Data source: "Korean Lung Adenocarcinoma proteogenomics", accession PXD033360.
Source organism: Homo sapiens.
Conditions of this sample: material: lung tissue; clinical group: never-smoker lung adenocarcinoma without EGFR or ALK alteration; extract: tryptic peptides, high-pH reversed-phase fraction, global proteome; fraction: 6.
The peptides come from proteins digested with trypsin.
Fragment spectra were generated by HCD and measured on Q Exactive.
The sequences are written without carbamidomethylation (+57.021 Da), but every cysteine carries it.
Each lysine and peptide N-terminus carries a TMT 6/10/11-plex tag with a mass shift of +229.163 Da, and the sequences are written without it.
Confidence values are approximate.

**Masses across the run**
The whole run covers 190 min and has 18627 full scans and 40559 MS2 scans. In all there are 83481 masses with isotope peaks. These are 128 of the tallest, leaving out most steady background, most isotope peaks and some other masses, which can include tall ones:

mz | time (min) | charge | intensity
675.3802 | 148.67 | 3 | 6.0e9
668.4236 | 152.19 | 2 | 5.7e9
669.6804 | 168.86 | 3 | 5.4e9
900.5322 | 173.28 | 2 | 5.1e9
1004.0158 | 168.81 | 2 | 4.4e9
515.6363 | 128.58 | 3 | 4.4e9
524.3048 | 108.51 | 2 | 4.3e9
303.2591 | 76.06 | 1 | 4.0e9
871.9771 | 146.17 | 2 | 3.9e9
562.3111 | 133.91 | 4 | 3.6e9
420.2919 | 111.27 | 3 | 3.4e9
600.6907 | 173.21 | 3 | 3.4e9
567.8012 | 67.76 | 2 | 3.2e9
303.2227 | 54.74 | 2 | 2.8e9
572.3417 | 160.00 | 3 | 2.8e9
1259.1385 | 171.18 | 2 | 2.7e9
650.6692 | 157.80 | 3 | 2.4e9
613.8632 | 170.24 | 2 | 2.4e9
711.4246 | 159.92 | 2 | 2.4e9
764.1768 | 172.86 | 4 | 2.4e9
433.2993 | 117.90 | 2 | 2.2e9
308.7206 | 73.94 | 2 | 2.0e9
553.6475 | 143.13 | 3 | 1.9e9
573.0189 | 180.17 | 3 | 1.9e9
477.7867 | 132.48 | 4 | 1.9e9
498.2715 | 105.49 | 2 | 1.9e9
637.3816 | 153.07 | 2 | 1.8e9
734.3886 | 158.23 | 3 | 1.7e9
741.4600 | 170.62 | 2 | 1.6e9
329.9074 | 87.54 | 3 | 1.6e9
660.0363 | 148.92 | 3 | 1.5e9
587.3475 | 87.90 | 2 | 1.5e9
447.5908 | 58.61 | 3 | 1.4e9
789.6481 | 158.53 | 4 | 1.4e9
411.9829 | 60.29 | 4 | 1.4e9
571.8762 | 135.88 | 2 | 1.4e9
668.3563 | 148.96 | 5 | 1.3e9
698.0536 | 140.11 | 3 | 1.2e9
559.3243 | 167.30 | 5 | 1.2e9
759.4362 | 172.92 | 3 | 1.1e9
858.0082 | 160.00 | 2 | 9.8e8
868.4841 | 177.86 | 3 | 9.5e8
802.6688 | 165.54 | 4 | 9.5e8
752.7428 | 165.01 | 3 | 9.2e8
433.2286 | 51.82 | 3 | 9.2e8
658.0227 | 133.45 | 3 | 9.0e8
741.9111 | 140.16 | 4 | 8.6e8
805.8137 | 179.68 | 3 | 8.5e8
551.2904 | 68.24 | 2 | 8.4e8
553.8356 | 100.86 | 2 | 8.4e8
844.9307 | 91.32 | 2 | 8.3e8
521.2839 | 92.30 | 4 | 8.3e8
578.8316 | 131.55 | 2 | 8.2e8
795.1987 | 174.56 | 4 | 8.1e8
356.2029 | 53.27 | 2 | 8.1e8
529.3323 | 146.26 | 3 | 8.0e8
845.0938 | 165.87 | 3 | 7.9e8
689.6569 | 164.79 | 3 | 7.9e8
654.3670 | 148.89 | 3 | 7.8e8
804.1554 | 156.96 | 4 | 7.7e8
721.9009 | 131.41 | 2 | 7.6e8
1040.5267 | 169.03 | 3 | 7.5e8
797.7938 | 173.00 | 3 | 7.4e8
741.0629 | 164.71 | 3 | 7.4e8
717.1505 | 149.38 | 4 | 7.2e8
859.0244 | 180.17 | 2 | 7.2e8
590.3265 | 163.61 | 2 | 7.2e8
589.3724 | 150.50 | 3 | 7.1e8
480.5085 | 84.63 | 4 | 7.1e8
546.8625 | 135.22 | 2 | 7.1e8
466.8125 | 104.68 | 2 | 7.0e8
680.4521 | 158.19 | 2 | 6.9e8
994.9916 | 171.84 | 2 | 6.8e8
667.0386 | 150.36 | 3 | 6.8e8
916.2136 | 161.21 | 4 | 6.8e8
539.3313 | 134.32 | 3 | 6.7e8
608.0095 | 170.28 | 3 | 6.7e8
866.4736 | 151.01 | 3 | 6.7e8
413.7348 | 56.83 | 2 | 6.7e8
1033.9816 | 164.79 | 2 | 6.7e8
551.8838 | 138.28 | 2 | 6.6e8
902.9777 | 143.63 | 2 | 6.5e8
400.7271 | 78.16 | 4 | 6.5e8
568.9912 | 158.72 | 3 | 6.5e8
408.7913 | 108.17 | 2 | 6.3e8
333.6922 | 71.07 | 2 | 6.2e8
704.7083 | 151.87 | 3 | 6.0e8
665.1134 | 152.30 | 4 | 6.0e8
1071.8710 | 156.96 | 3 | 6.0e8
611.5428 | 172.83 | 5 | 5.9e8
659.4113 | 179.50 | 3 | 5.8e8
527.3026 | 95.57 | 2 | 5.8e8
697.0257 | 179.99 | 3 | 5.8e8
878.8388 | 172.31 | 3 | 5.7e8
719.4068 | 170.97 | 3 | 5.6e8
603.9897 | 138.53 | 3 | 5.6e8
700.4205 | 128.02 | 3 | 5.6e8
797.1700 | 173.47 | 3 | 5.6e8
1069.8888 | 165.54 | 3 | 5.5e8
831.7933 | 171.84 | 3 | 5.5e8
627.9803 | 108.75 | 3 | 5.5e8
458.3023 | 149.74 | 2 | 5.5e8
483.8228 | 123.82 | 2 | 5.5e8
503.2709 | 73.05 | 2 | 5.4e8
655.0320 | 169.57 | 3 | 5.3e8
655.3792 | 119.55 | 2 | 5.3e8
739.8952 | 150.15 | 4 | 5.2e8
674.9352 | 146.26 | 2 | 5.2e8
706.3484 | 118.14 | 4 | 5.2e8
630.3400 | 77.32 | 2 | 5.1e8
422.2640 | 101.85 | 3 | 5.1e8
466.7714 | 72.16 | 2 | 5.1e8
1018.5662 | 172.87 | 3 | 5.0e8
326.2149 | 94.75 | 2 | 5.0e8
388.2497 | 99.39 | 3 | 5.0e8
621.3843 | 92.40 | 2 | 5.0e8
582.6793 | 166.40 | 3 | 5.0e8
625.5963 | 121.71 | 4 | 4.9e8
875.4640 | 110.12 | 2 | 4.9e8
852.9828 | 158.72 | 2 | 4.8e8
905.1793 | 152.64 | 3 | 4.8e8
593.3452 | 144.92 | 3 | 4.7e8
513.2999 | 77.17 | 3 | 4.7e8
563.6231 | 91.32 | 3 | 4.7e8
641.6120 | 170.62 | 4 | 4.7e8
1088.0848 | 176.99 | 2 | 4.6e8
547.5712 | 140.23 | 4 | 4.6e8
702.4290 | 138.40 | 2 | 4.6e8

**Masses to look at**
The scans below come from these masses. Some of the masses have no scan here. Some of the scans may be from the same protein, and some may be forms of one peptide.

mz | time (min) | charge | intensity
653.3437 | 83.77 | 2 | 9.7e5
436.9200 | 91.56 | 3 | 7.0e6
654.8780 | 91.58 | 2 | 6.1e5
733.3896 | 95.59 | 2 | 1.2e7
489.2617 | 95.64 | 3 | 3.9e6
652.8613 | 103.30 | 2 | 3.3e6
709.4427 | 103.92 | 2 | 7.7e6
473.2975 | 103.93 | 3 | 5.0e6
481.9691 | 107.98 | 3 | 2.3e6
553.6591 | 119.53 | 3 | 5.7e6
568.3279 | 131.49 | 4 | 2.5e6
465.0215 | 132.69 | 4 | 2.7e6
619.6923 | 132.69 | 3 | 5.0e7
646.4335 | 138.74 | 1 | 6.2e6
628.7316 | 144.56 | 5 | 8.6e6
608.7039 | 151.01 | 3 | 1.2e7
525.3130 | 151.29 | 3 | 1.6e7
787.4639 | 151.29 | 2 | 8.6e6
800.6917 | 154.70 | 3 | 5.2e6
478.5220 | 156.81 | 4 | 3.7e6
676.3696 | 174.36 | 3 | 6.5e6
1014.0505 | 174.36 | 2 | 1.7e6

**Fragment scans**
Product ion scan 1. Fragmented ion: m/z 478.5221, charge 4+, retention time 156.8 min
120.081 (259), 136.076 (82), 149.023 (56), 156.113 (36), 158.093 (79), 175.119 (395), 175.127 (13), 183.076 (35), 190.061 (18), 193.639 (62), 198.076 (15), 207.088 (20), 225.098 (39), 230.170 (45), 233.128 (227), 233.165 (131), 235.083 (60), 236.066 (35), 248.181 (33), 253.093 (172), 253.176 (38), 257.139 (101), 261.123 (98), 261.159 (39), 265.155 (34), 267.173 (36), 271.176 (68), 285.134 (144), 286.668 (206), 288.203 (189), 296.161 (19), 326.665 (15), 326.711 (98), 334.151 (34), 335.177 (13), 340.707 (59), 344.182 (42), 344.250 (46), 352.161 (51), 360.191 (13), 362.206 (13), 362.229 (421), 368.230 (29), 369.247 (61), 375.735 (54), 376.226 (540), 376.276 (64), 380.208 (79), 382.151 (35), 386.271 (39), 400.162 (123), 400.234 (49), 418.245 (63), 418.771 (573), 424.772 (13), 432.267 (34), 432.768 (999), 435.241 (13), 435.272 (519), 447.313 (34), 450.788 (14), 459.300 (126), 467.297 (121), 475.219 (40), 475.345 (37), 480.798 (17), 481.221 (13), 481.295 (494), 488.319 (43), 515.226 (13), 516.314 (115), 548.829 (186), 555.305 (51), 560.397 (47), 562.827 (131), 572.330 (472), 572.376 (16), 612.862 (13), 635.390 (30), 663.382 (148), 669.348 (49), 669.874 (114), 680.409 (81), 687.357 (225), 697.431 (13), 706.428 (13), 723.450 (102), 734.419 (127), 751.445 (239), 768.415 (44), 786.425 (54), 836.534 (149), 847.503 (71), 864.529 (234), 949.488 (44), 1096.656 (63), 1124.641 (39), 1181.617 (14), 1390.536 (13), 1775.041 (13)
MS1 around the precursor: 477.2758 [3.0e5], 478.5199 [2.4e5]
Fragment ions: 175.119 is y1 +R, 288.203 is y2 +L, 435.272 is y3 +F, 572.330 is y4 +H, 286.668 is y4++, 687.357 is y5 +D, 344.182 is y5++, 786.425 is y6 +V, 949.488 is y7 +Y, 386.271 is b1 +R, 193.639 is b1++, 267.173 is b2++ +F, 680.409 is b3 +F, 340.707 is b3++, 751.445 is b4 +A, 376.226 is b4++, 864.529 is b5 +L, 432.768 is b5++, 481.295 is b6++ +P, 1124.641 is b7 +Y, 562.827 is b7++, 669.874 is b9++ +VD, 158.093 is y1-NH3, 271.176 is y2-NH3, 418.245 is y3-NH3, 555.305 is y4-NH3, 669.348 is y5-H2O, 335.177 is y5-H2O++, 768.415 is y6-H2O, 516.314 is b2-NH3, 663.382 is b3-NH3, 734.419 is b4-NH3, 847.503 is b5-NH3, 723.450 is a4, 836.534 is a5, 1096.656 is a7, 225.098 is DH-CO internal, 233.128 is PY-CO internal, 233.165 is FL-CO internal, 253.093 is DH internal, 257.139 is HF-CO internal, 261.123 is PY internal, 261.159 is FL internal, 285.134 is HF internal, 352.161 is VDH internal, 360.191 is PYV internal, 400.162 is DHF internal, 475.219 is PYVD internal, 515.226 is YVDH internal, 120.081 is imm F, 136.076 is imm Y, 230.170 is intact tag
Sequence: RFFALPYVDHFLR picked at isotope +1
Conf.: high, 99%
From: Large ribosomal subunit protein uL29m (MRPL47, Q9HD33)

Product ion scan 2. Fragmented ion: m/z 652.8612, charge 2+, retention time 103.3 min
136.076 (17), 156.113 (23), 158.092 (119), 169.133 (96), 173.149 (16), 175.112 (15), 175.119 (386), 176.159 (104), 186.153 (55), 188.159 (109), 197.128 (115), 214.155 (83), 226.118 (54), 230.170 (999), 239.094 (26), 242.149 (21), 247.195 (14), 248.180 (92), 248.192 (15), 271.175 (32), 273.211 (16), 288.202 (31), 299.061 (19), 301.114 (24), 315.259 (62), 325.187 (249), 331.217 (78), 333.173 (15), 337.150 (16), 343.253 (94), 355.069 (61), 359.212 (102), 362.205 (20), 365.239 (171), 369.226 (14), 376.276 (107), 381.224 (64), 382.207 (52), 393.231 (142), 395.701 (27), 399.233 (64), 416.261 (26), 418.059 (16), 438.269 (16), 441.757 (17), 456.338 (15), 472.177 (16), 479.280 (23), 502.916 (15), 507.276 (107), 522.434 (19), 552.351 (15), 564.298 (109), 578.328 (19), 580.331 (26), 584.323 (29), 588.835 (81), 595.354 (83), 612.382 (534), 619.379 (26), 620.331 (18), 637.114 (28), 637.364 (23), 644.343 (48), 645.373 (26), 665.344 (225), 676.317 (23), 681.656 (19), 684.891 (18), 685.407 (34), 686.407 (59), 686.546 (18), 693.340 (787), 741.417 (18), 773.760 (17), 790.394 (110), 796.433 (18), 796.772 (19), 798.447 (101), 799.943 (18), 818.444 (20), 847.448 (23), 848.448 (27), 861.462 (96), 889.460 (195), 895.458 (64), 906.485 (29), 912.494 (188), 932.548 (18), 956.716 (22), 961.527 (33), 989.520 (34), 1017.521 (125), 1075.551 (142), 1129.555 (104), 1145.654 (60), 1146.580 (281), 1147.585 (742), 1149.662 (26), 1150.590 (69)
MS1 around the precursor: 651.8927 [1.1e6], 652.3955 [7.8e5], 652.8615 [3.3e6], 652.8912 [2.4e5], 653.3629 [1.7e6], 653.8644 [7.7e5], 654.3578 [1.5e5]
Fragment ions: 175.119 is y1 +R, 288.202 is y2 +I, 416.261 is y3 +Q, 612.382 is y5 +PV, 798.447 is y7 +GE, 912.494 is y8 +N, 393.231 is b1 +Y, 507.276 is b2 +N, 564.298 is b3 +G, 693.340 is b4 +E, 790.394 is b5 +P, 889.460 is b6 +V, 1017.521 is b7 +Q, 158.092 is y1-NH3, 271.175 is y2-NH3, 399.233 is y3-NH3, 595.354 is y5-NH3, 895.458 is y8-NH3, 676.317 is b4-NH3, 365.239 is a1, 479.280 is a2, 665.344 is a4, 861.462 is a6, 989.520 is a7, 644.343 is precursor-NH3++, 301.114 is NGE internal, 325.187 is PVQ internal, 438.269 is PVQI internal, 136.076 is imm Y, 230.170 is intact tag
Sequence: YNGEPVQIR
Conf.: high, 99%
From: Villin-1 (VIL1, P09327)

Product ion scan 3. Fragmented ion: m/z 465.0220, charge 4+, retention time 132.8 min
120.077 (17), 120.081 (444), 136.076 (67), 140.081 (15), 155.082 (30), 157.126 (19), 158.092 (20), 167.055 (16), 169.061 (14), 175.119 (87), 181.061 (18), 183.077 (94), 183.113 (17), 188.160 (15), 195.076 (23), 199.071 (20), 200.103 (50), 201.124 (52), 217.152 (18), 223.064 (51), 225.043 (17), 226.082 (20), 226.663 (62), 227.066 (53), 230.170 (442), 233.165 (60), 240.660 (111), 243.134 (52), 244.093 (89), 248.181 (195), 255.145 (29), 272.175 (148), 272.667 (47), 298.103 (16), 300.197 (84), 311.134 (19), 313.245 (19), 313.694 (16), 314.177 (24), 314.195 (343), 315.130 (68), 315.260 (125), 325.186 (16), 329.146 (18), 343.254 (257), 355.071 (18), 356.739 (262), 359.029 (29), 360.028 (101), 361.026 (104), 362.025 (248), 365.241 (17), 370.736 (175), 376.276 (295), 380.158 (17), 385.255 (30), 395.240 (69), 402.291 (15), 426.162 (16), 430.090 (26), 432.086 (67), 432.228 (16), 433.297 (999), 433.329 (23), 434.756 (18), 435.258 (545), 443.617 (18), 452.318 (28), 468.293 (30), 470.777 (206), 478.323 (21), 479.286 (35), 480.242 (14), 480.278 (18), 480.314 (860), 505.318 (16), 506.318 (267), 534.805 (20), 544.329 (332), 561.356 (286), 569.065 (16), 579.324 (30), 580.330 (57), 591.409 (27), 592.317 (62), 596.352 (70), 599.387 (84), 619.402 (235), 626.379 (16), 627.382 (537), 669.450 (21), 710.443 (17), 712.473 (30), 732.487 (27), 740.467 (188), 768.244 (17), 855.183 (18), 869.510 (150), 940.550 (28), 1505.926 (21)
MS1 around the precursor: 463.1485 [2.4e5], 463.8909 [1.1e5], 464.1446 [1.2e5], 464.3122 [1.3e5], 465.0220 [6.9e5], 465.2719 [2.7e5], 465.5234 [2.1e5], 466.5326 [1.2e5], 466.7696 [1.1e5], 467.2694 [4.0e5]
Fragment ions: 376.276 is y1 +K, 433.297 is y2 +G, 217.152 is y2++, 561.356 is y3 +Q, 395.240 is y5++ +DL, 343.254 is b1 +I, 480.314 is b2 +H, 240.660 is b2++, 627.382 is b3 +F, 314.195 is b3++, 740.467 is b4 +I, 370.736 is b4++, 869.510 is b5 +E, 435.258 is b5++, 940.550 is b6 +A, 470.777 is b6++, 534.805 is b7++ +Q, 592.317 is b8++ +D, 544.329 is y3-NH3, 272.667 is y3-NH3++, 315.260 is a1, 452.318 is a2, 599.387 is a3, 712.473 is a4, 200.103 is AQ internal, 243.134 is IE internal, 244.093 is QD internal, 311.134 is EAQ-H2O internal, 315.130 is AQD internal, 329.146 is EAQ internal, 120.081 is imm F, 230.170 is intact tag
Sequence: IHFIEAQDLQGK
Conf.: high, 99%
From: Extended synaptotagmin-2 (ESYT2, A0FGR8)

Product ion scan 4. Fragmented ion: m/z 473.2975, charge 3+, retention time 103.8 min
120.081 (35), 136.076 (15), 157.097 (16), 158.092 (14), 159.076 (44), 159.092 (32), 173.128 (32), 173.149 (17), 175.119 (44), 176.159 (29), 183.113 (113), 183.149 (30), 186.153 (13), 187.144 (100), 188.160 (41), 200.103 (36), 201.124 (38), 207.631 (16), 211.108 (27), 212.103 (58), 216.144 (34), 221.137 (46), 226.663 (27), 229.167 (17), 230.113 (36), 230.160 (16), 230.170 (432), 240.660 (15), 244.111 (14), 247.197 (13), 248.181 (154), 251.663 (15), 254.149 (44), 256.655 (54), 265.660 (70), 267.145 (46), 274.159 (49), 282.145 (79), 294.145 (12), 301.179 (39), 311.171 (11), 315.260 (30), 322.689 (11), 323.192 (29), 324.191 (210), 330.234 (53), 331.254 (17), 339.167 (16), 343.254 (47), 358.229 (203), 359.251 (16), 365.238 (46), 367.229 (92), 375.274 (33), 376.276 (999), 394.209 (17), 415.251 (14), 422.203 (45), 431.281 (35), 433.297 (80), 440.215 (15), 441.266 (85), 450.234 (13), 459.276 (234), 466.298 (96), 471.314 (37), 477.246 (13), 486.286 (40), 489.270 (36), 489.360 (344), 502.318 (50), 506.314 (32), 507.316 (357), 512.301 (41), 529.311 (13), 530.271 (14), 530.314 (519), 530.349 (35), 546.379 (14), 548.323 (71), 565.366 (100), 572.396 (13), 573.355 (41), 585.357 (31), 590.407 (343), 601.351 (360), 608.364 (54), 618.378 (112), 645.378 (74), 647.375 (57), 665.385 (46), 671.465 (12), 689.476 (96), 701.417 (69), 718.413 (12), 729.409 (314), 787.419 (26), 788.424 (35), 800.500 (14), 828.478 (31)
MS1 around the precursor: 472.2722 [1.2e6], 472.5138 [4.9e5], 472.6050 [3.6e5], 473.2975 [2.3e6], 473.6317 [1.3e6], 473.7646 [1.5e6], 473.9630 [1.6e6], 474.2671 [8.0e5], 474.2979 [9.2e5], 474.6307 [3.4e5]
Fragment ions: 376.276 is y1 +K, 489.360 is y2 +L, 590.407 is y3 +T, 689.476 is y4 +V, 358.229 is b1 +Q, 459.276 is b2 +T, 530.314 is b3 +A, 601.351 is b4 +A, 729.409 is b5 +Q, 828.478 is b6 +V, 359.251 is y1-NH3, 572.396 is y3-H2O, 671.465 is y4-H2O, 441.266 is b2-H2O, 512.301 is b3-H2O, 330.234 is a1, 431.281 is a2, 502.318 is a3, 573.355 is a4, 701.417 is a5, 173.128 is VT-CO internal, 183.113 is VT-H2O internal, 200.103 is AQ internal, 201.124 is VT internal, 230.170 is intact tag
Sequence: QTAAQVTLK
Conf.: high, 99%
From: Core histone macro-H2A.2 (MACROH2A2, Q9P0M6)

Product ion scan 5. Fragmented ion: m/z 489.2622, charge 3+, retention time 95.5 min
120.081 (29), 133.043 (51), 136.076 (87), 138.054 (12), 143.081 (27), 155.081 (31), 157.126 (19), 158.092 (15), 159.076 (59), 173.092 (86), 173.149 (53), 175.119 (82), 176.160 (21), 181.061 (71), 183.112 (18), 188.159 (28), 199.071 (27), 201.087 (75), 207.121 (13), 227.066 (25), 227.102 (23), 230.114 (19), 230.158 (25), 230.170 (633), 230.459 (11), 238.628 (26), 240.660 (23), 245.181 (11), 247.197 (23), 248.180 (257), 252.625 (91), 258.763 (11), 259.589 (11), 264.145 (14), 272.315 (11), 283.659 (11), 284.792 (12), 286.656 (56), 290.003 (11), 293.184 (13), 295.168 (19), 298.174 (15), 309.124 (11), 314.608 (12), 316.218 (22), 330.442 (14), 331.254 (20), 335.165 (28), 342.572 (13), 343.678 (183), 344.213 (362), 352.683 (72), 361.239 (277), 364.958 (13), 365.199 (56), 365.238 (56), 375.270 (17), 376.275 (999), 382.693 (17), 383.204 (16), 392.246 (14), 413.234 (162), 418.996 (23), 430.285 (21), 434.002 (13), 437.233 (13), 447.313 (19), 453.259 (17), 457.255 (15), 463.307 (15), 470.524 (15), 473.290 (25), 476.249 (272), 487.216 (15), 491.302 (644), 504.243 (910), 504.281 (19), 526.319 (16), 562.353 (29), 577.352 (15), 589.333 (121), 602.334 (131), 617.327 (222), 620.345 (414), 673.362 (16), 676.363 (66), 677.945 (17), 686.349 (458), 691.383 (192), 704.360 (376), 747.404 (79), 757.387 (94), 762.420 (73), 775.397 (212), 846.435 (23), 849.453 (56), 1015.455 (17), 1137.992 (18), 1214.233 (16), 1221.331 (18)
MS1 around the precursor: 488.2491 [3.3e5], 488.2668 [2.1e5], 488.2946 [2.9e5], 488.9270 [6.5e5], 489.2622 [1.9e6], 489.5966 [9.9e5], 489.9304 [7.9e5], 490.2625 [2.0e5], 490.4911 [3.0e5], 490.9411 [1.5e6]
Fragment ions: 376.275 is y1 +K, 491.302 is y2 +D, 620.345 is y3 +E, 691.383 is y4 +A, 762.420 is y5 +A, 849.453 is y6 +S, 344.213 is b1 +N, 504.243 is b2 +C, 617.327 is b3 +L, 704.360 is b4 +S, 775.397 is b5 +A, 846.435 is b6 +A, 473.290 is y2-H2O, 602.334 is y3-H2O, 487.216 is b2-NH3, 686.349 is b4-H2O, 757.387 is b5-H2O, 316.218 is a1, 476.249 is a2, 589.333 is a3, 676.363 is a4, 747.404 is a5, 143.081 is AA internal, 159.076 is SA internal, 173.092 is AE-CO internal, 201.087 is AE internal, 230.114 is SAA internal, 133.043 is imm C(cam), 230.170 is intact tag
Sequence: NCLSAAEDK
Conf.: high, 99%
From: Core histone macro-H2A.2 (MACROH2A2, Q9P0M6)

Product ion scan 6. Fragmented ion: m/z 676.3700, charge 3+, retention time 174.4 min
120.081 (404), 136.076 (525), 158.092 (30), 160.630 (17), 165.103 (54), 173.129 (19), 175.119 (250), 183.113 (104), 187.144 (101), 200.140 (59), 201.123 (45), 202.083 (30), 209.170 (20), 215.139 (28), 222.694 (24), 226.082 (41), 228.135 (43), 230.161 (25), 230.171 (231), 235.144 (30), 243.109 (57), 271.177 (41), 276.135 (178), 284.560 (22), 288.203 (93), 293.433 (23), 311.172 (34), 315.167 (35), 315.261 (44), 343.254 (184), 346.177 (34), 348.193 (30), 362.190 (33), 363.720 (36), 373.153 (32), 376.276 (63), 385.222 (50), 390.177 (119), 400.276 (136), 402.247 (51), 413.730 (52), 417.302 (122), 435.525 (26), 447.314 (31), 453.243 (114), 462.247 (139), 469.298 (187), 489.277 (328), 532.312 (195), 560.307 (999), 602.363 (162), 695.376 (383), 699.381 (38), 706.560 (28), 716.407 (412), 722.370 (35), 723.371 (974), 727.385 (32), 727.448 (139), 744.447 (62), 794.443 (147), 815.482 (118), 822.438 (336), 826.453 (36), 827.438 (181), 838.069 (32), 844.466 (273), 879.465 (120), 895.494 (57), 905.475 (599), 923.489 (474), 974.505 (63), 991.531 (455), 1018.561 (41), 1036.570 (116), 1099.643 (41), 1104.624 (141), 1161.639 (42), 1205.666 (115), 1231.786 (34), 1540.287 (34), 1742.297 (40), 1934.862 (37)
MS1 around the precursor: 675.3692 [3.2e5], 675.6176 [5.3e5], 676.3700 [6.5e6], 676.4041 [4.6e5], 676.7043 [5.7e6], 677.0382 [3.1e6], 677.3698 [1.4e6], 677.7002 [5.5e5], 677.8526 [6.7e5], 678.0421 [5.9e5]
Fragment ions: 175.119 is y1 +R, 288.203 is y2 +L, 402.247 is y3 +N, 489.277 is y4 +S, 602.363 is y5 +I, 716.407 is y6 +N, 844.466 is y7 +Q, 991.531 is y8 +F, 1104.624 is y9 +I, 1205.666 is y10 +T, 343.254 is b1 +I, 400.276 is b2 +G, 560.307 is b3 +C, 723.371 is b4 +Y, 822.438 is b5 +V, 923.489 is b6 +T, 1036.570 is b7 +I, 158.092 is y1-NH3, 271.177 is y2-NH3, 385.222 is y3-NH3, 699.381 is y6-NH3, 826.453 is y7-H2O, 827.438 is y7-NH3, 413.730 is y7-H2O++, 974.505 is y8-NH3, 905.475 is b6-H2O, 1018.561 is b7-H2O, 315.261 is a1, 532.312 is a3, 695.376 is a4, 794.443 is a5, 895.494 is a6, 173.129 is VT-CO internal, 183.113 is VT-H2O internal, 187.144 is TI-CO internal, 200.140 is NI-CO internal, 201.123 is VT internal, 202.083 is SN internal, 215.139 is TI internal, 228.135 is NI internal, 243.109 is QN internal, 276.135 is FQ internal, 315.167 is NIS internal, 390.177 is FQN internal, 120.081 is imm F, 136.076 is imm Y, 230.171 is intact tag
Sequence: IGCYVTIFQNISNLR
Conf.: high, 99%
From: Bridging integrator 2 (BIN2, Q9UBW5)

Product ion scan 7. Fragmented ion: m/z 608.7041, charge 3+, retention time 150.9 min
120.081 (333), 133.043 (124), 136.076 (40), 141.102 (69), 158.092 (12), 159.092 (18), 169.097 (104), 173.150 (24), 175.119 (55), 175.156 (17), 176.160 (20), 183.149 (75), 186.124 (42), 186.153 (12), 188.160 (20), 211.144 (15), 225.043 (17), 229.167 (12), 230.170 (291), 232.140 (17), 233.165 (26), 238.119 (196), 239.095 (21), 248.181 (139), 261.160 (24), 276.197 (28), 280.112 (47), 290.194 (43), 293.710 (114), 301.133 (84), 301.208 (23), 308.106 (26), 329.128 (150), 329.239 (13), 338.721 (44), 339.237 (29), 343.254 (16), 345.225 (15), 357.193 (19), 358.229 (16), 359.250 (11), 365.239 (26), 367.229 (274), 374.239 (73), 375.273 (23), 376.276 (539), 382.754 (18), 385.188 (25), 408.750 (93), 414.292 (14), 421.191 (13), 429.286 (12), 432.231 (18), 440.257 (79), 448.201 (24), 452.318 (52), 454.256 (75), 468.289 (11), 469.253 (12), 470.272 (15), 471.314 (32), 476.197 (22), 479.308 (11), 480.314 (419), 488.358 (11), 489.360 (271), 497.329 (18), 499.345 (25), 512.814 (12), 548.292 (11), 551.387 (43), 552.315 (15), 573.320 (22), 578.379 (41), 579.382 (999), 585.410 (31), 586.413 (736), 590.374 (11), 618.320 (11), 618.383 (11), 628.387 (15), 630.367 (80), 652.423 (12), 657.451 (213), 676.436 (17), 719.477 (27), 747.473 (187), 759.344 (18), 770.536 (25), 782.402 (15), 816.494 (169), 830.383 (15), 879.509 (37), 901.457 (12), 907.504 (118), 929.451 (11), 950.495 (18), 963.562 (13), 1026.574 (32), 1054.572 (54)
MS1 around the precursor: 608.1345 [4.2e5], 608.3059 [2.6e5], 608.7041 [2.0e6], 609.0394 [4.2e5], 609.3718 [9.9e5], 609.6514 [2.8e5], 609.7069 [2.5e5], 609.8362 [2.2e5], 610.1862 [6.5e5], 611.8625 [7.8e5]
Fragment ions: 376.276 is y1 +K, 489.360 is y2 +L, 586.413 is y3 +P, 293.710 is y3++, 657.451 is y4 +A, 770.536 is y5 +L, 367.229 is b1 +H, 480.314 is b2 +I, 579.382 is b3 +V, 290.194 is b3++, 676.436 is b4 +P, 338.721 is b4++, 747.473 is b5 +A, 374.239 is b5++, 907.504 is b6 +C, 454.256 is b6++, 1054.572 is b7 +F, 359.250 is y1-NH3, 365.239 is b5-H2O++, 339.237 is a1, 452.318 is a2, 551.387 is a3, 719.477 is a5, 879.509 is a6, 1026.574 is a7, 141.102 is PA-CO internal, 169.097 is PA internal, 183.149 is PL-CO internal, 211.144 is PL internal, 233.165 is FL-CO internal, 261.160 is FL internal, 280.112 is CF-CO internal, 308.106 is CF internal, 329.128 is PAC internal, 421.191 is CFL internal, 476.197 is PACF internal, 120.081 is imm F, 133.043 is imm C(cam), 230.170 is intact tag
Sequence: HIVPACFLAPLK
Conf.: high, 99%
From: Exportin-T (XPOT, O43592)

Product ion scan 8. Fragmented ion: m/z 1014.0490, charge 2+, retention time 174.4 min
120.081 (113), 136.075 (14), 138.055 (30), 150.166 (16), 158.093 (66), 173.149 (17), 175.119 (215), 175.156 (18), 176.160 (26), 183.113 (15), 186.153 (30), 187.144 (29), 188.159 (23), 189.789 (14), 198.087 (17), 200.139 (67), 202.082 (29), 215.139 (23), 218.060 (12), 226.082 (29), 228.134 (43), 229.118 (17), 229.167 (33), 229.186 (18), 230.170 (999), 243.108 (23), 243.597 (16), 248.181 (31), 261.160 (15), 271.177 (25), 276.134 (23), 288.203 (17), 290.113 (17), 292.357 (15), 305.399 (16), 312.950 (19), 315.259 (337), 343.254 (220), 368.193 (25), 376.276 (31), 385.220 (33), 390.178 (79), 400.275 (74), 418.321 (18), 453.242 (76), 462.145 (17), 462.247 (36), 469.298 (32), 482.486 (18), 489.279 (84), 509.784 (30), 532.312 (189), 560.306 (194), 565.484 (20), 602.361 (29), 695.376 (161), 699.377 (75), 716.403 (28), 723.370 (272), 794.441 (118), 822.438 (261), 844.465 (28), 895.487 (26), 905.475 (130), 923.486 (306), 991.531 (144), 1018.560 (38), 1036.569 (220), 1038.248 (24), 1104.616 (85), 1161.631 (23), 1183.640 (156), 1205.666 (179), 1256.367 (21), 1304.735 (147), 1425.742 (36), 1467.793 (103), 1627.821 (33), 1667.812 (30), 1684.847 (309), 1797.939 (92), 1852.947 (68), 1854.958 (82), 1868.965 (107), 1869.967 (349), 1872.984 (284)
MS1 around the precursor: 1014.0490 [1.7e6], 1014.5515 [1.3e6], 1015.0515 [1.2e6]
The same neutral mass as scan 6, in a different charge state and at about the same time. Shared peaks include scan 6's y2, y4, y5, y6, y7, y8, y9 and y10.
Fragment ions: 175.119 is y1 +R, 288.203 is y2 +L, 489.279 is y4 +SN, 602.361 is y5 +I, 716.403 is y6 +N, 844.465 is y7 +Q, 991.531 is y8 +F, 1104.616 is y9 +I, 1205.666 is y10 +T, 1304.735 is y11 +V, 1467.793 is y12 +Y, 1627.821 is y13 +C, 1684.847 is y14 +G, 343.254 is b1 +I, 400.275 is b2 +G, 560.306 is b3 +C, 723.370 is b4 +Y, 822.438 is b5 +V, 923.486 is b6 +T, 1036.569 is b7 +I, 1183.640 is b8 +F, 1425.742 is b10 +QN, 158.093 is y1-NH3, 271.177 is y2-NH3, 385.220 is y3-NH3, 699.377 is y6-NH3, 1667.812 is y14-NH3, 905.475 is b6-H2O, 1018.560 is b7-H2O, 315.259 is a1, 532.312 is a3, 695.376 is a4, 794.441 is a5, 895.487 is a6, 187.144 is TI-CO internal, 200.139 is NI-CO internal, 202.082 is SN internal, 215.139 is TI internal, 218.060 is GC internal, 228.134 is NI internal, 243.108 is QN internal, 261.160 is IF internal, 276.134 is FQ internal, 390.178 is FQN internal, 120.081 is imm F, 136.075 is imm Y, 230.170 is intact tag
Sequence: IGCYVTIFQNISNLR
Conf.: high, 99%
From: Bridging integrator 2 (BIN2, Q9UBW5)

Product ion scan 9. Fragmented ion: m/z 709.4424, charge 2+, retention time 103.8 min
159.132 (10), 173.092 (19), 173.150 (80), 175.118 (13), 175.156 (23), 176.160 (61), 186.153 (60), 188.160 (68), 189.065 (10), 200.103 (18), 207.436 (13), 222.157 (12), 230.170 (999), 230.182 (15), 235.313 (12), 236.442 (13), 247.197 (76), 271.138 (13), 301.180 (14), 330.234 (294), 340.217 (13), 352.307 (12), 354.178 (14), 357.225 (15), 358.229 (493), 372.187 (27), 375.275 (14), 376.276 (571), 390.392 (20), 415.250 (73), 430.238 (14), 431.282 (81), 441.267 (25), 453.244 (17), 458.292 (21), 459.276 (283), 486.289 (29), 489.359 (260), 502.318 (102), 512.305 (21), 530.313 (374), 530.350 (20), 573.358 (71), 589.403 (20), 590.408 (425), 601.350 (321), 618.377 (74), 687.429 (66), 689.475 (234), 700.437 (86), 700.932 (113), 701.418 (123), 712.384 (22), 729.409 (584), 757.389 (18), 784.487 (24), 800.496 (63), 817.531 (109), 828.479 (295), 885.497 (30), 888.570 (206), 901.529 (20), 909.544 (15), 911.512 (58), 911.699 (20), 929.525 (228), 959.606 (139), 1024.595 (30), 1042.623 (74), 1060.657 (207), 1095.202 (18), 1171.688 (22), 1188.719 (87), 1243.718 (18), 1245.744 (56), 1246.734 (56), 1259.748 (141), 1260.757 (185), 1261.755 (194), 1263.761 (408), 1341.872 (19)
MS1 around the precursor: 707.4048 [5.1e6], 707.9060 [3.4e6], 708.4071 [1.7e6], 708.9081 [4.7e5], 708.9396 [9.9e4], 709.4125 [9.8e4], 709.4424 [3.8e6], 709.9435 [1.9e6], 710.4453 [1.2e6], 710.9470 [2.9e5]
The same neutral mass as scan 4, at another charge and at about the same time. Recurring here: that scan's b3, b4, b5, b6, y1, y2, y3 and y4.
Fragment ions: 376.276 is y1 +K, 489.359 is y2 +L, 590.408 is y3 +T, 689.475 is y4 +V, 817.531 is y5 +Q, 888.570 is y6 +A, 959.606 is y7 +A, 1060.657 is y8 +T, 358.229 is b1 +Q, 459.276 is b2 +T, 530.313 is b3 +A, 601.350 is b4 +A, 729.409 is b5 +Q, 828.479 is b6 +V, 929.525 is b7 +T, 441.267 is b2-H2O, 512.305 is b3-H2O, 712.384 is b5-NH3, 911.512 is b7-H2O, 1024.595 is b8-H2O, 330.234 is a1, 431.282 is a2, 502.318 is a3, 573.358 is a4, 701.418 is a5, 901.529 is a7, 700.437 is precursor-H2O++, 700.932 is precursor-NH3++, 173.092 is TA internal, 200.103 is AQ internal, 271.138 is AAQ internal, 372.187 is TAAQ internal, 230.170 is intact tag
Sequence: QTAAQVTLK
Conf.: high, 99%
From: Core histone macro-H2A.2 (MACROH2A2, Q9P0M6)

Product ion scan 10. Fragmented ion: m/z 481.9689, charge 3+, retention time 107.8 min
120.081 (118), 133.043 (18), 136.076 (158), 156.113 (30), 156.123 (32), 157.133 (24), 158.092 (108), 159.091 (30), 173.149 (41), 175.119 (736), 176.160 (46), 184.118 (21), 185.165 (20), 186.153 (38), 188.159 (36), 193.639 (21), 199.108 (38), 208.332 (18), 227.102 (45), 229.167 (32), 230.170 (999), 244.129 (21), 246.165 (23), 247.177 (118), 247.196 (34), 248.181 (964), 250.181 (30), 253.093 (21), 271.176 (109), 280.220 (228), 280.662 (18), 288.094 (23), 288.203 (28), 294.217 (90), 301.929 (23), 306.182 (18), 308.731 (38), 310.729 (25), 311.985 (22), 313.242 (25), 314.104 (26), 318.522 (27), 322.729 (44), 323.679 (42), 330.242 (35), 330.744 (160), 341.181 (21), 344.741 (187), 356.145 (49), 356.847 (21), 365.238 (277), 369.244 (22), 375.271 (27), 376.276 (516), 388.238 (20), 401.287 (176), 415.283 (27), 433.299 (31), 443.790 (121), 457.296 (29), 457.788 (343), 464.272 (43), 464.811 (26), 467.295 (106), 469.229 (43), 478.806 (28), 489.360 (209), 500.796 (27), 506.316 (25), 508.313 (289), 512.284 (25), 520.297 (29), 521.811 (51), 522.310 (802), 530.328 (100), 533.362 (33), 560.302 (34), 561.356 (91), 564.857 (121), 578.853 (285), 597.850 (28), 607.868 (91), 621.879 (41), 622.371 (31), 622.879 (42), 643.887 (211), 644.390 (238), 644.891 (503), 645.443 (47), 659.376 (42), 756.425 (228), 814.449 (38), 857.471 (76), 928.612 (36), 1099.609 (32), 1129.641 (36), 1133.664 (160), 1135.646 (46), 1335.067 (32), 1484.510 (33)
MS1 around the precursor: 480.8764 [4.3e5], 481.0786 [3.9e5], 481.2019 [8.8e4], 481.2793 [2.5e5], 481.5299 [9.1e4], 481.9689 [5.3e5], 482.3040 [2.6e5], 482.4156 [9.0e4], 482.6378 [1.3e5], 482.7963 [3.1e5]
Fragment ions: 175.119 is y1 +R, 288.203 is y2 +L, 401.287 is y3 +L, 530.328 is y4 +E, 659.376 is y5 +E, 756.425 is y6 +P, 857.471 is y7 +T, 294.217 is b1++ +K, 344.741 is b2++ +T, 457.788 is b4++ +PE, 522.310 is b5++ +E, 578.853 is b6++ +L, 158.092 is y1-NH3, 271.176 is y2-NH3, 356.145 is PEE internal, 469.229 is PEEL internal, 230.170 is intact tag
Sequence: KTPEELLR
Conf.: high, 99%
From: Charged multivesicular body protein 2a (CHMP2A, O43633)

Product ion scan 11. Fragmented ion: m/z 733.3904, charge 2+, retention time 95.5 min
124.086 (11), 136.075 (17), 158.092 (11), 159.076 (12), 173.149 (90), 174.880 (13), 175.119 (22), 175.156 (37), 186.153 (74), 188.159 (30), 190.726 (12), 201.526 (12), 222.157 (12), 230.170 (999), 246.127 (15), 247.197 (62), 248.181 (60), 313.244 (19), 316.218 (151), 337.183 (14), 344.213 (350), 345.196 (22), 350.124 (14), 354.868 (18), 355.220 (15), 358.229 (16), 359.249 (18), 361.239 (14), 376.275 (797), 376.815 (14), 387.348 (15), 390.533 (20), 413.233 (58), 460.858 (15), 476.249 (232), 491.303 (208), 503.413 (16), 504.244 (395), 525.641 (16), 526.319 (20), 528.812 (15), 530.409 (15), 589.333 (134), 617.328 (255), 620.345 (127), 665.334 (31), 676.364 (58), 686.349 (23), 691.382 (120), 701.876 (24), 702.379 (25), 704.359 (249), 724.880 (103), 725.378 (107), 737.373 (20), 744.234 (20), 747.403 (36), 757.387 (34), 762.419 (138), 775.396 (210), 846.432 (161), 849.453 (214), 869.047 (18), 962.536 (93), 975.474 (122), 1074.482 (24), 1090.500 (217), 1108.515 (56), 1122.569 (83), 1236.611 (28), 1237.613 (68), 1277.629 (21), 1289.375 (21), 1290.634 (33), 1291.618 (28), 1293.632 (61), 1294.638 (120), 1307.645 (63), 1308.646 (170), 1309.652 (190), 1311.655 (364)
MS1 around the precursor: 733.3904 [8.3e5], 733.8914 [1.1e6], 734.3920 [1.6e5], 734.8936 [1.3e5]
Same neutral mass as scan 5, at another charge and at about the same time. Recurring here: scan 5's b5, b6, y1, y2, y3, y4, y5 and y6.
Fragment ions: 376.275 is y1 +K, 491.303 is y2 +D, 620.345 is y3 +E, 691.382 is y4 +A, 762.419 is y5 +A, 849.453 is y6 +S, 962.536 is y7 +L, 1122.569 is y8 +C, 344.213 is b1 +N, 504.244 is b2 +C, 617.328 is b3 +L, 704.359 is b4 +S, 775.396 is b5 +A, 846.432 is b6 +A, 975.474 is b7 +E, 1090.500 is b8 +D, 359.249 is y1-NH3, 686.349 is b4-H2O, 757.387 is b5-H2O, 316.218 is a1, 476.249 is a2, 589.333 is a3, 676.364 is a4, 747.403 is a5, 724.880 is precursor-NH3++, 159.076 is SA internal, 230.170 is intact tag, 725.378 is precursor-NH3++ 13C
Sequence: NCLSAAEDK
Conf.: high, 99%
From: Core histone macro-H2A.2 (MACROH2A2, Q9P0M6)

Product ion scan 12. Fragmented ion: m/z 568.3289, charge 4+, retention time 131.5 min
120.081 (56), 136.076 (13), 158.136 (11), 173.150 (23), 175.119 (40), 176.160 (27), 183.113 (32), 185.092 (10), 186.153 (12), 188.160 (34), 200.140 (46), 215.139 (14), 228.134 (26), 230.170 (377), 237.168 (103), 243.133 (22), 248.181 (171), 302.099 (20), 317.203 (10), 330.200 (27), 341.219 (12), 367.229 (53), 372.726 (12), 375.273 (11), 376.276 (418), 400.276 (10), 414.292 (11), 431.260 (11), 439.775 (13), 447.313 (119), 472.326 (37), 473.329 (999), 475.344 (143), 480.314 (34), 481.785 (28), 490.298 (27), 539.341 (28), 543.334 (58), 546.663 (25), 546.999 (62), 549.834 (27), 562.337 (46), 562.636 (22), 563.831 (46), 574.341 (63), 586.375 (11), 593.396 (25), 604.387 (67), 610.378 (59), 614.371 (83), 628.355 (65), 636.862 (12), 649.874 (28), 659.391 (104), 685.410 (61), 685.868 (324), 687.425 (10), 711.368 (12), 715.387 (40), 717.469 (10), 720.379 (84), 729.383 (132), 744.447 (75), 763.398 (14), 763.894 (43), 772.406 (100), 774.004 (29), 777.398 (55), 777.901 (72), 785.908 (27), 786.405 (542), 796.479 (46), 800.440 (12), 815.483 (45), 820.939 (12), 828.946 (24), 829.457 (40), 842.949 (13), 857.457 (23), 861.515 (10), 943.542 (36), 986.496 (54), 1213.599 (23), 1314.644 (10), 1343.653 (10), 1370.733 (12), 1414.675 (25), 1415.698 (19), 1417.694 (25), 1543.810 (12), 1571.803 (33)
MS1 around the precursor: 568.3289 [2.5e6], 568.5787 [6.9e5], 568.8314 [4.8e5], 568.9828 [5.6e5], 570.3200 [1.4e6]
Fragment ions: 376.276 is y1 +K, 473.329 is y2 +P, 237.168 is y2++, 367.229 is b1 +H, 480.314 is b2 +L, 593.396 is b3 +L, 439.775 is b5++ +RE, 490.298 is b6++ +T, 563.831 is b7++ +F, 628.355 is b8++ +E, 1370.733 is b9 +D, 685.868 is b9++, 729.383 is b10++ +S, 1571.803 is b11 +N, 786.405 is b11++, 842.949 is b12++ +L, 943.542 is y14-H2O++, 861.515 is b5-NH3, 431.260 is b5-NH3++, 481.785 is b6-NH3++, 720.379 is b10-H2O++, 777.398 is b11-H2O++, 1543.810 is a11, 200.140 is NL-CO internal, 228.134 is NL internal, 341.219 is NLI internal, 120.081 is imm F, 230.170 is intact tag, 777.901 is b11-H2O++ 13C
Sequence: HLLRETFEDSNLIPK
Conf.: high, 99%
From: Asparagine synthetase [glutamine-hydrolyzing] (ASNS, P08243)

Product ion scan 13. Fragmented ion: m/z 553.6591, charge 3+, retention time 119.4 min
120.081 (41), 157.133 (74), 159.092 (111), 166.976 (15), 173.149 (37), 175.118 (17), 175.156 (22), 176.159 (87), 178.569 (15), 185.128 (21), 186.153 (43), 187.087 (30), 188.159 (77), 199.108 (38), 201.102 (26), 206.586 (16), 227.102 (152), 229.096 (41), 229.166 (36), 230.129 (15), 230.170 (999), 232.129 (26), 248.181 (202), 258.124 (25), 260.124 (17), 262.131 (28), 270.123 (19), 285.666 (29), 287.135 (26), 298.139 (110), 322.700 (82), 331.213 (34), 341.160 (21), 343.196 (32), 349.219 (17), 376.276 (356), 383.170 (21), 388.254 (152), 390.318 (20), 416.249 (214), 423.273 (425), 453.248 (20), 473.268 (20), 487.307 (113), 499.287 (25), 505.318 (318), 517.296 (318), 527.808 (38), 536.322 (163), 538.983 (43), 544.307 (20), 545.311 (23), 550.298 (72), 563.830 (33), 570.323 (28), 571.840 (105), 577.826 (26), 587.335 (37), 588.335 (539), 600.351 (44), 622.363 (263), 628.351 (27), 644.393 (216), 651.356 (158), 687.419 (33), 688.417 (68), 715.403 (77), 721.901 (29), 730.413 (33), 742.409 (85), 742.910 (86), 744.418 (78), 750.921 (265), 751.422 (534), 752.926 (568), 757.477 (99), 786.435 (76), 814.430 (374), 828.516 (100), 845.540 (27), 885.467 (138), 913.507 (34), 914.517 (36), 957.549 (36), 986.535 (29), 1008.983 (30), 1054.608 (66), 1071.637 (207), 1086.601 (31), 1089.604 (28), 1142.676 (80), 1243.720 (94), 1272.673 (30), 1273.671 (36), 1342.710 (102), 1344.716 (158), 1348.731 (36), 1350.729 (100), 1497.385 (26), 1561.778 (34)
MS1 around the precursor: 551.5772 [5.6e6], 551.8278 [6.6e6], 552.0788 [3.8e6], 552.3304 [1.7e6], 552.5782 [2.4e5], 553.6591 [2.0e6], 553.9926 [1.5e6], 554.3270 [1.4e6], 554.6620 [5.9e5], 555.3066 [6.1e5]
Fragment ions: 376.276 is y1 +K, 505.318 is y2 +E, 331.213 is y3++ +R, 845.540 is y5 +AL, 423.273 is y5++, 1071.637 is y7 +PE, 536.322 is y7++, 1142.676 is y8 +A, 571.840 is y8++, 1243.720 is y9 +T, 622.363 is y9++, 416.249 is b1 +W, 517.296 is b2 +T, 588.335 is b3 +A, 814.430 is b5 +PE, 885.467 is b6 +A, 577.826 is b8++ +LR, 487.307 is y2-H2O, 644.393 is y3-NH3, 322.700 is y3-NH3++, 757.477 is y4-NH3, 828.516 is y5-NH3, 957.549 is y6-NH3, 1054.608 is y7-NH3, 527.808 is y7-NH3++, 499.287 is b2-H2O, 570.323 is b3-H2O, 388.254 is a1, 786.435 is a5, 157.133 is AL-CO internal, 185.128 is AL internal, 199.108 is PE-CO internal, 227.102 is PE internal, 298.139 is APE internal, 159.092 is imm W, 230.170 is intact tag
Sequence: WTAPEALREK
Conf.: high, 99%
From: Tyrosine-protein kinase CSK (CSK, P41240)

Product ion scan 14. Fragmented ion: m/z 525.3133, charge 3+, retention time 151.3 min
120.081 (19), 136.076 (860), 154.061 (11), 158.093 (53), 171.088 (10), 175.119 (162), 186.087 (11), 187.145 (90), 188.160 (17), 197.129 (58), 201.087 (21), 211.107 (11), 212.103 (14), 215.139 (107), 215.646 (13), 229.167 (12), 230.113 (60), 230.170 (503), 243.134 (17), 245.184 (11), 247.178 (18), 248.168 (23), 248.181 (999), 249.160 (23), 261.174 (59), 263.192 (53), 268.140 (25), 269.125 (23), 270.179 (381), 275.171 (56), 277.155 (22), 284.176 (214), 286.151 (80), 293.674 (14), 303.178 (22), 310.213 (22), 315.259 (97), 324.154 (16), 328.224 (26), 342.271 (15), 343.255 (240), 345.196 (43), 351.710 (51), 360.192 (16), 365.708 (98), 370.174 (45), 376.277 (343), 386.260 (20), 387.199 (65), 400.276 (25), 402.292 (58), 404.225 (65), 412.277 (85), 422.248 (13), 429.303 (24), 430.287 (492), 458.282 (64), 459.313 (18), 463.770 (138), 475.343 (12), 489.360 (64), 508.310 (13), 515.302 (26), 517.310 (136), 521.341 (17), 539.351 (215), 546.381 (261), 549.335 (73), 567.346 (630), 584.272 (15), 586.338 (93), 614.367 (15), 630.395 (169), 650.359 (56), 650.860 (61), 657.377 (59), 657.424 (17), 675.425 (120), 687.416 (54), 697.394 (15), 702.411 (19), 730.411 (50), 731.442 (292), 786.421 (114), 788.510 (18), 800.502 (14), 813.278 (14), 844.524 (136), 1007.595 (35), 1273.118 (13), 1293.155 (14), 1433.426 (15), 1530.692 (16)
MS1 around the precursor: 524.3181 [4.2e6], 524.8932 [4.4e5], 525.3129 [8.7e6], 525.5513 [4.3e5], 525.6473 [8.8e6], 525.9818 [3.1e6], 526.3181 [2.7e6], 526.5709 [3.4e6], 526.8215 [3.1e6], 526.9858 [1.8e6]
Fragment ions: 175.119 is y1 +R, 303.178 is y2 +Q, 404.225 is y3 +T, 517.310 is y4 +L, 630.395 is y5 +L, 731.442 is y6 +T, 844.524 is y7 +L, 1007.595 is y8 +Y, 343.255 is b1 +L, 430.287 is b2 +S, 567.346 is b3 +H, 284.176 is b3++, 730.411 is b4 +Y, 365.708 is b4++, 422.248 is b5++ +L, 158.093 is y1-NH3, 286.151 is y2-NH3, 387.199 is y3-NH3, 412.277 is b2-H2O, 549.335 is b3-H2O, 275.171 is b3-H2O++, 463.770 is b6-H2O++, 315.259 is a1, 402.292 is a2, 539.351 is a3, 702.411 is a4, 187.145 is LT-CO internal, 197.129 is LT-H2O internal, 212.103 is TQ-H2O internal, 215.139 is LT internal, 230.113 is TQ internal, 249.160 is YL-CO internal, 277.155 is YL internal, 310.213 is LTL-H2O internal, 328.224 is LTL internal, 136.076 is imm Y, 230.170 is intact tag
Sequence: LSHYLTLLTQR
Conf.: high, 99%
From: Activating signal cointegrator 1 complex subunit 3 (ASCC3, Q8N3C0)

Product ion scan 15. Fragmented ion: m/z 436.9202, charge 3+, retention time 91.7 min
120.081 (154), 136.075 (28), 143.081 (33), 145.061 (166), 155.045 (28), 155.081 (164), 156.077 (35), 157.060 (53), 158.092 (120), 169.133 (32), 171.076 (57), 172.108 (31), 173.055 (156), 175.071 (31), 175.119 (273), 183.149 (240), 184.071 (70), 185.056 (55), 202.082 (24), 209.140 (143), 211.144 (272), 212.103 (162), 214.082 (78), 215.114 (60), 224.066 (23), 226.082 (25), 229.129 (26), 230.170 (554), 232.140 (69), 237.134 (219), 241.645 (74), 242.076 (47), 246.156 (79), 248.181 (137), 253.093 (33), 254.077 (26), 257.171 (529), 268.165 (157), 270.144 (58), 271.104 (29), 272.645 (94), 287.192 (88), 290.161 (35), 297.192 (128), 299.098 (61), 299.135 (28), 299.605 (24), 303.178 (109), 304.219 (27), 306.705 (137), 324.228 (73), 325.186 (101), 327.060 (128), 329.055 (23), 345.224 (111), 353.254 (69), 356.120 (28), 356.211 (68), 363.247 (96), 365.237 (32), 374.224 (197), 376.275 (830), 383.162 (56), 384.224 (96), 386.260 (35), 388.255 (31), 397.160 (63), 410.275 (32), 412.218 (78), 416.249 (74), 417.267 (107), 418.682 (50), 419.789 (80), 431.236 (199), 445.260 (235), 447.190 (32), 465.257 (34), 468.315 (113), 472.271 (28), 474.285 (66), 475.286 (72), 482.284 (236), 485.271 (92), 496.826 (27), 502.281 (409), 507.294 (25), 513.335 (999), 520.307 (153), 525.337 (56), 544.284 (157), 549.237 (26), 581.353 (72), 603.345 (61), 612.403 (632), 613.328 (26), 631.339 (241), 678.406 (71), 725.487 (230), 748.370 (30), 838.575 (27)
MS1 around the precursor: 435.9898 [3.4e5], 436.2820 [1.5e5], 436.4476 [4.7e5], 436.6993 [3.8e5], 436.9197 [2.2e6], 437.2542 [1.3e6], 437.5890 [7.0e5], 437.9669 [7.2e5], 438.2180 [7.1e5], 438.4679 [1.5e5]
Fragment ions: 175.119 is y1 +R, 246.156 is y2 +A, 345.224 is y3 +V, 482.284 is y4 +H, 241.645 is y4++, 581.353 is y5 +V, 678.406 is y6 +P, 416.249 is b1 +W, 631.339 is b3 +SQ, 158.092 is y1-NH3, 229.129 is y2-NH3, 465.257 is y4-NH3, 485.271 is b2-H2O, 613.328 is b3-H2O, 388.255 is a1, 475.286 is a2, 603.345 is a3, 230.170 is intact tag
Sequence: WSQPVHVAR
Conf.: fairly high, 85%
Other contenders: another sequence or form [very low, 15%]
From: Protein 4.2 (EPB42, P16452)

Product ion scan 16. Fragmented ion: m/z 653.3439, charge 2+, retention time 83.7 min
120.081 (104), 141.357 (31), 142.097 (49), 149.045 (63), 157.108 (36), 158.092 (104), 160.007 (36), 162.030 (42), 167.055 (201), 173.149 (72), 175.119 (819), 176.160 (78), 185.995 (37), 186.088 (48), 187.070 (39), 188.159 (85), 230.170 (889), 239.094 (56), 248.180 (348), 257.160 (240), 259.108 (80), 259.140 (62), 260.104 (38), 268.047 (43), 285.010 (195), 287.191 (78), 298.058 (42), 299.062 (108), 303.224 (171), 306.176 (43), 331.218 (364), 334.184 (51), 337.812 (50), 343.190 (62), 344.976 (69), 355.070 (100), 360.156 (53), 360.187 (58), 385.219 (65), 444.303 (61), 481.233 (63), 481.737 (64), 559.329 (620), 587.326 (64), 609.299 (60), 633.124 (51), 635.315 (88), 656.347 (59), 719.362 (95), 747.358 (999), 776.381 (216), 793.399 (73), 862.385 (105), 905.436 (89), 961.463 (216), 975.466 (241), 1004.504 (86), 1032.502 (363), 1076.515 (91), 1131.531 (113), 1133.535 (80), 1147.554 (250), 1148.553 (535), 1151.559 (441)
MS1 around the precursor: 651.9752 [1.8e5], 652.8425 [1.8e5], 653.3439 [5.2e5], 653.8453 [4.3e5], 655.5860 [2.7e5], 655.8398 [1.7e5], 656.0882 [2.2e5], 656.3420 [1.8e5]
Fragment ions: 175.119 is y1 +R, 587.326 is y6, 747.358 is y7 +C, 862.385 is y8 +D, 975.466 is y9 +L, 331.218 is b1 +T, 444.303 is b2 +L, 559.329 is b3 +D, 719.362 is b4 +C, 776.381 is b5 +G, 961.463 is b7 +QG, 1032.502 is b8 +A, 157.108 is y1-H2O, 158.092 is y1-NH3, 257.160 is y2-NH3, 385.219 is y4-NH3, 303.224 is a1, 1004.504 is a8, 186.088 is GQ internal, 230.170 is intact tag
Sequence: TLDCGQGAVR
Conf.: high, 99%
From: WD repeat domain-containing protein 83 (WDR83, Q9BRX9)

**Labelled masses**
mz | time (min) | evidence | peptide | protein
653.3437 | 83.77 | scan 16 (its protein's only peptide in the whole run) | TLDCGQGAVR | WDR83 (rests on one peptide)
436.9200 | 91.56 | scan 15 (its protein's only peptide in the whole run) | WSQPVHVAR | EPB42 (rests on one peptide)
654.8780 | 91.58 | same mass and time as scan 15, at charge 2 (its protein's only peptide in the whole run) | WSQPVHVAR | EPB42 (rests on one peptide)
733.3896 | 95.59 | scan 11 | NCLSAAEDK | MACROH2A2
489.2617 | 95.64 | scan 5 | NCLSAAEDK | MACROH2A2
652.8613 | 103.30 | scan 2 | YNGEPVQIR | VIL1
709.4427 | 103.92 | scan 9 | QTAAQVTLK | MACROH2A2
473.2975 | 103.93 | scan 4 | QTAAQVTLK | MACROH2A2
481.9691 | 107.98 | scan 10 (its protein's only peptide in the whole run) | KTPEELLR | CHMP2A (rests on one peptide)
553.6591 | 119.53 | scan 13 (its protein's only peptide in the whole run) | WTAPEALREK | CSK (rests on one peptide)
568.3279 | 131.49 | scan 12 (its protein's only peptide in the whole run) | HLLRETFEDSNLIPK | ASNS (rests on one peptide)
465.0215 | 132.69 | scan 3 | IHFIEAQDLQGK | ESYT2
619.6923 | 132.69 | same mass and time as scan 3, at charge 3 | IHFIEAQDLQGK | ESYT2
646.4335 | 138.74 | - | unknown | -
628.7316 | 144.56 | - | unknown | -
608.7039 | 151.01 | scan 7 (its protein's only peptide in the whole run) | HIVPACFLAPLK | XPOT (rests on one peptide)
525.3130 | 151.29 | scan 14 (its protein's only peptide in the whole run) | LSHYLTLLTQR | ASCC3 (rests on one peptide)
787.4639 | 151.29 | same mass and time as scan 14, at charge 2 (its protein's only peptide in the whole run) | LSHYLTLLTQR | ASCC3 (rests on one peptide)
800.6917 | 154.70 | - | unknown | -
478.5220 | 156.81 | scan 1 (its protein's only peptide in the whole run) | RFFALPYVDHFLR picked at isotope +1 | MRPL47 (rests on one peptide)
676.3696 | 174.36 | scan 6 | IGCYVTIFQNISNLR | BIN2
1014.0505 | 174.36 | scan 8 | IGCYVTIFQNISNLR | BIN2

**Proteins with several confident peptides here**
- Scans 4, 5, 9 and 11: 2 peptides of Core histone macro-H2A.2 (MACROH2A2, Q9P0M6). These scans cover residues 296-304 and 324-332 of its 372 residues.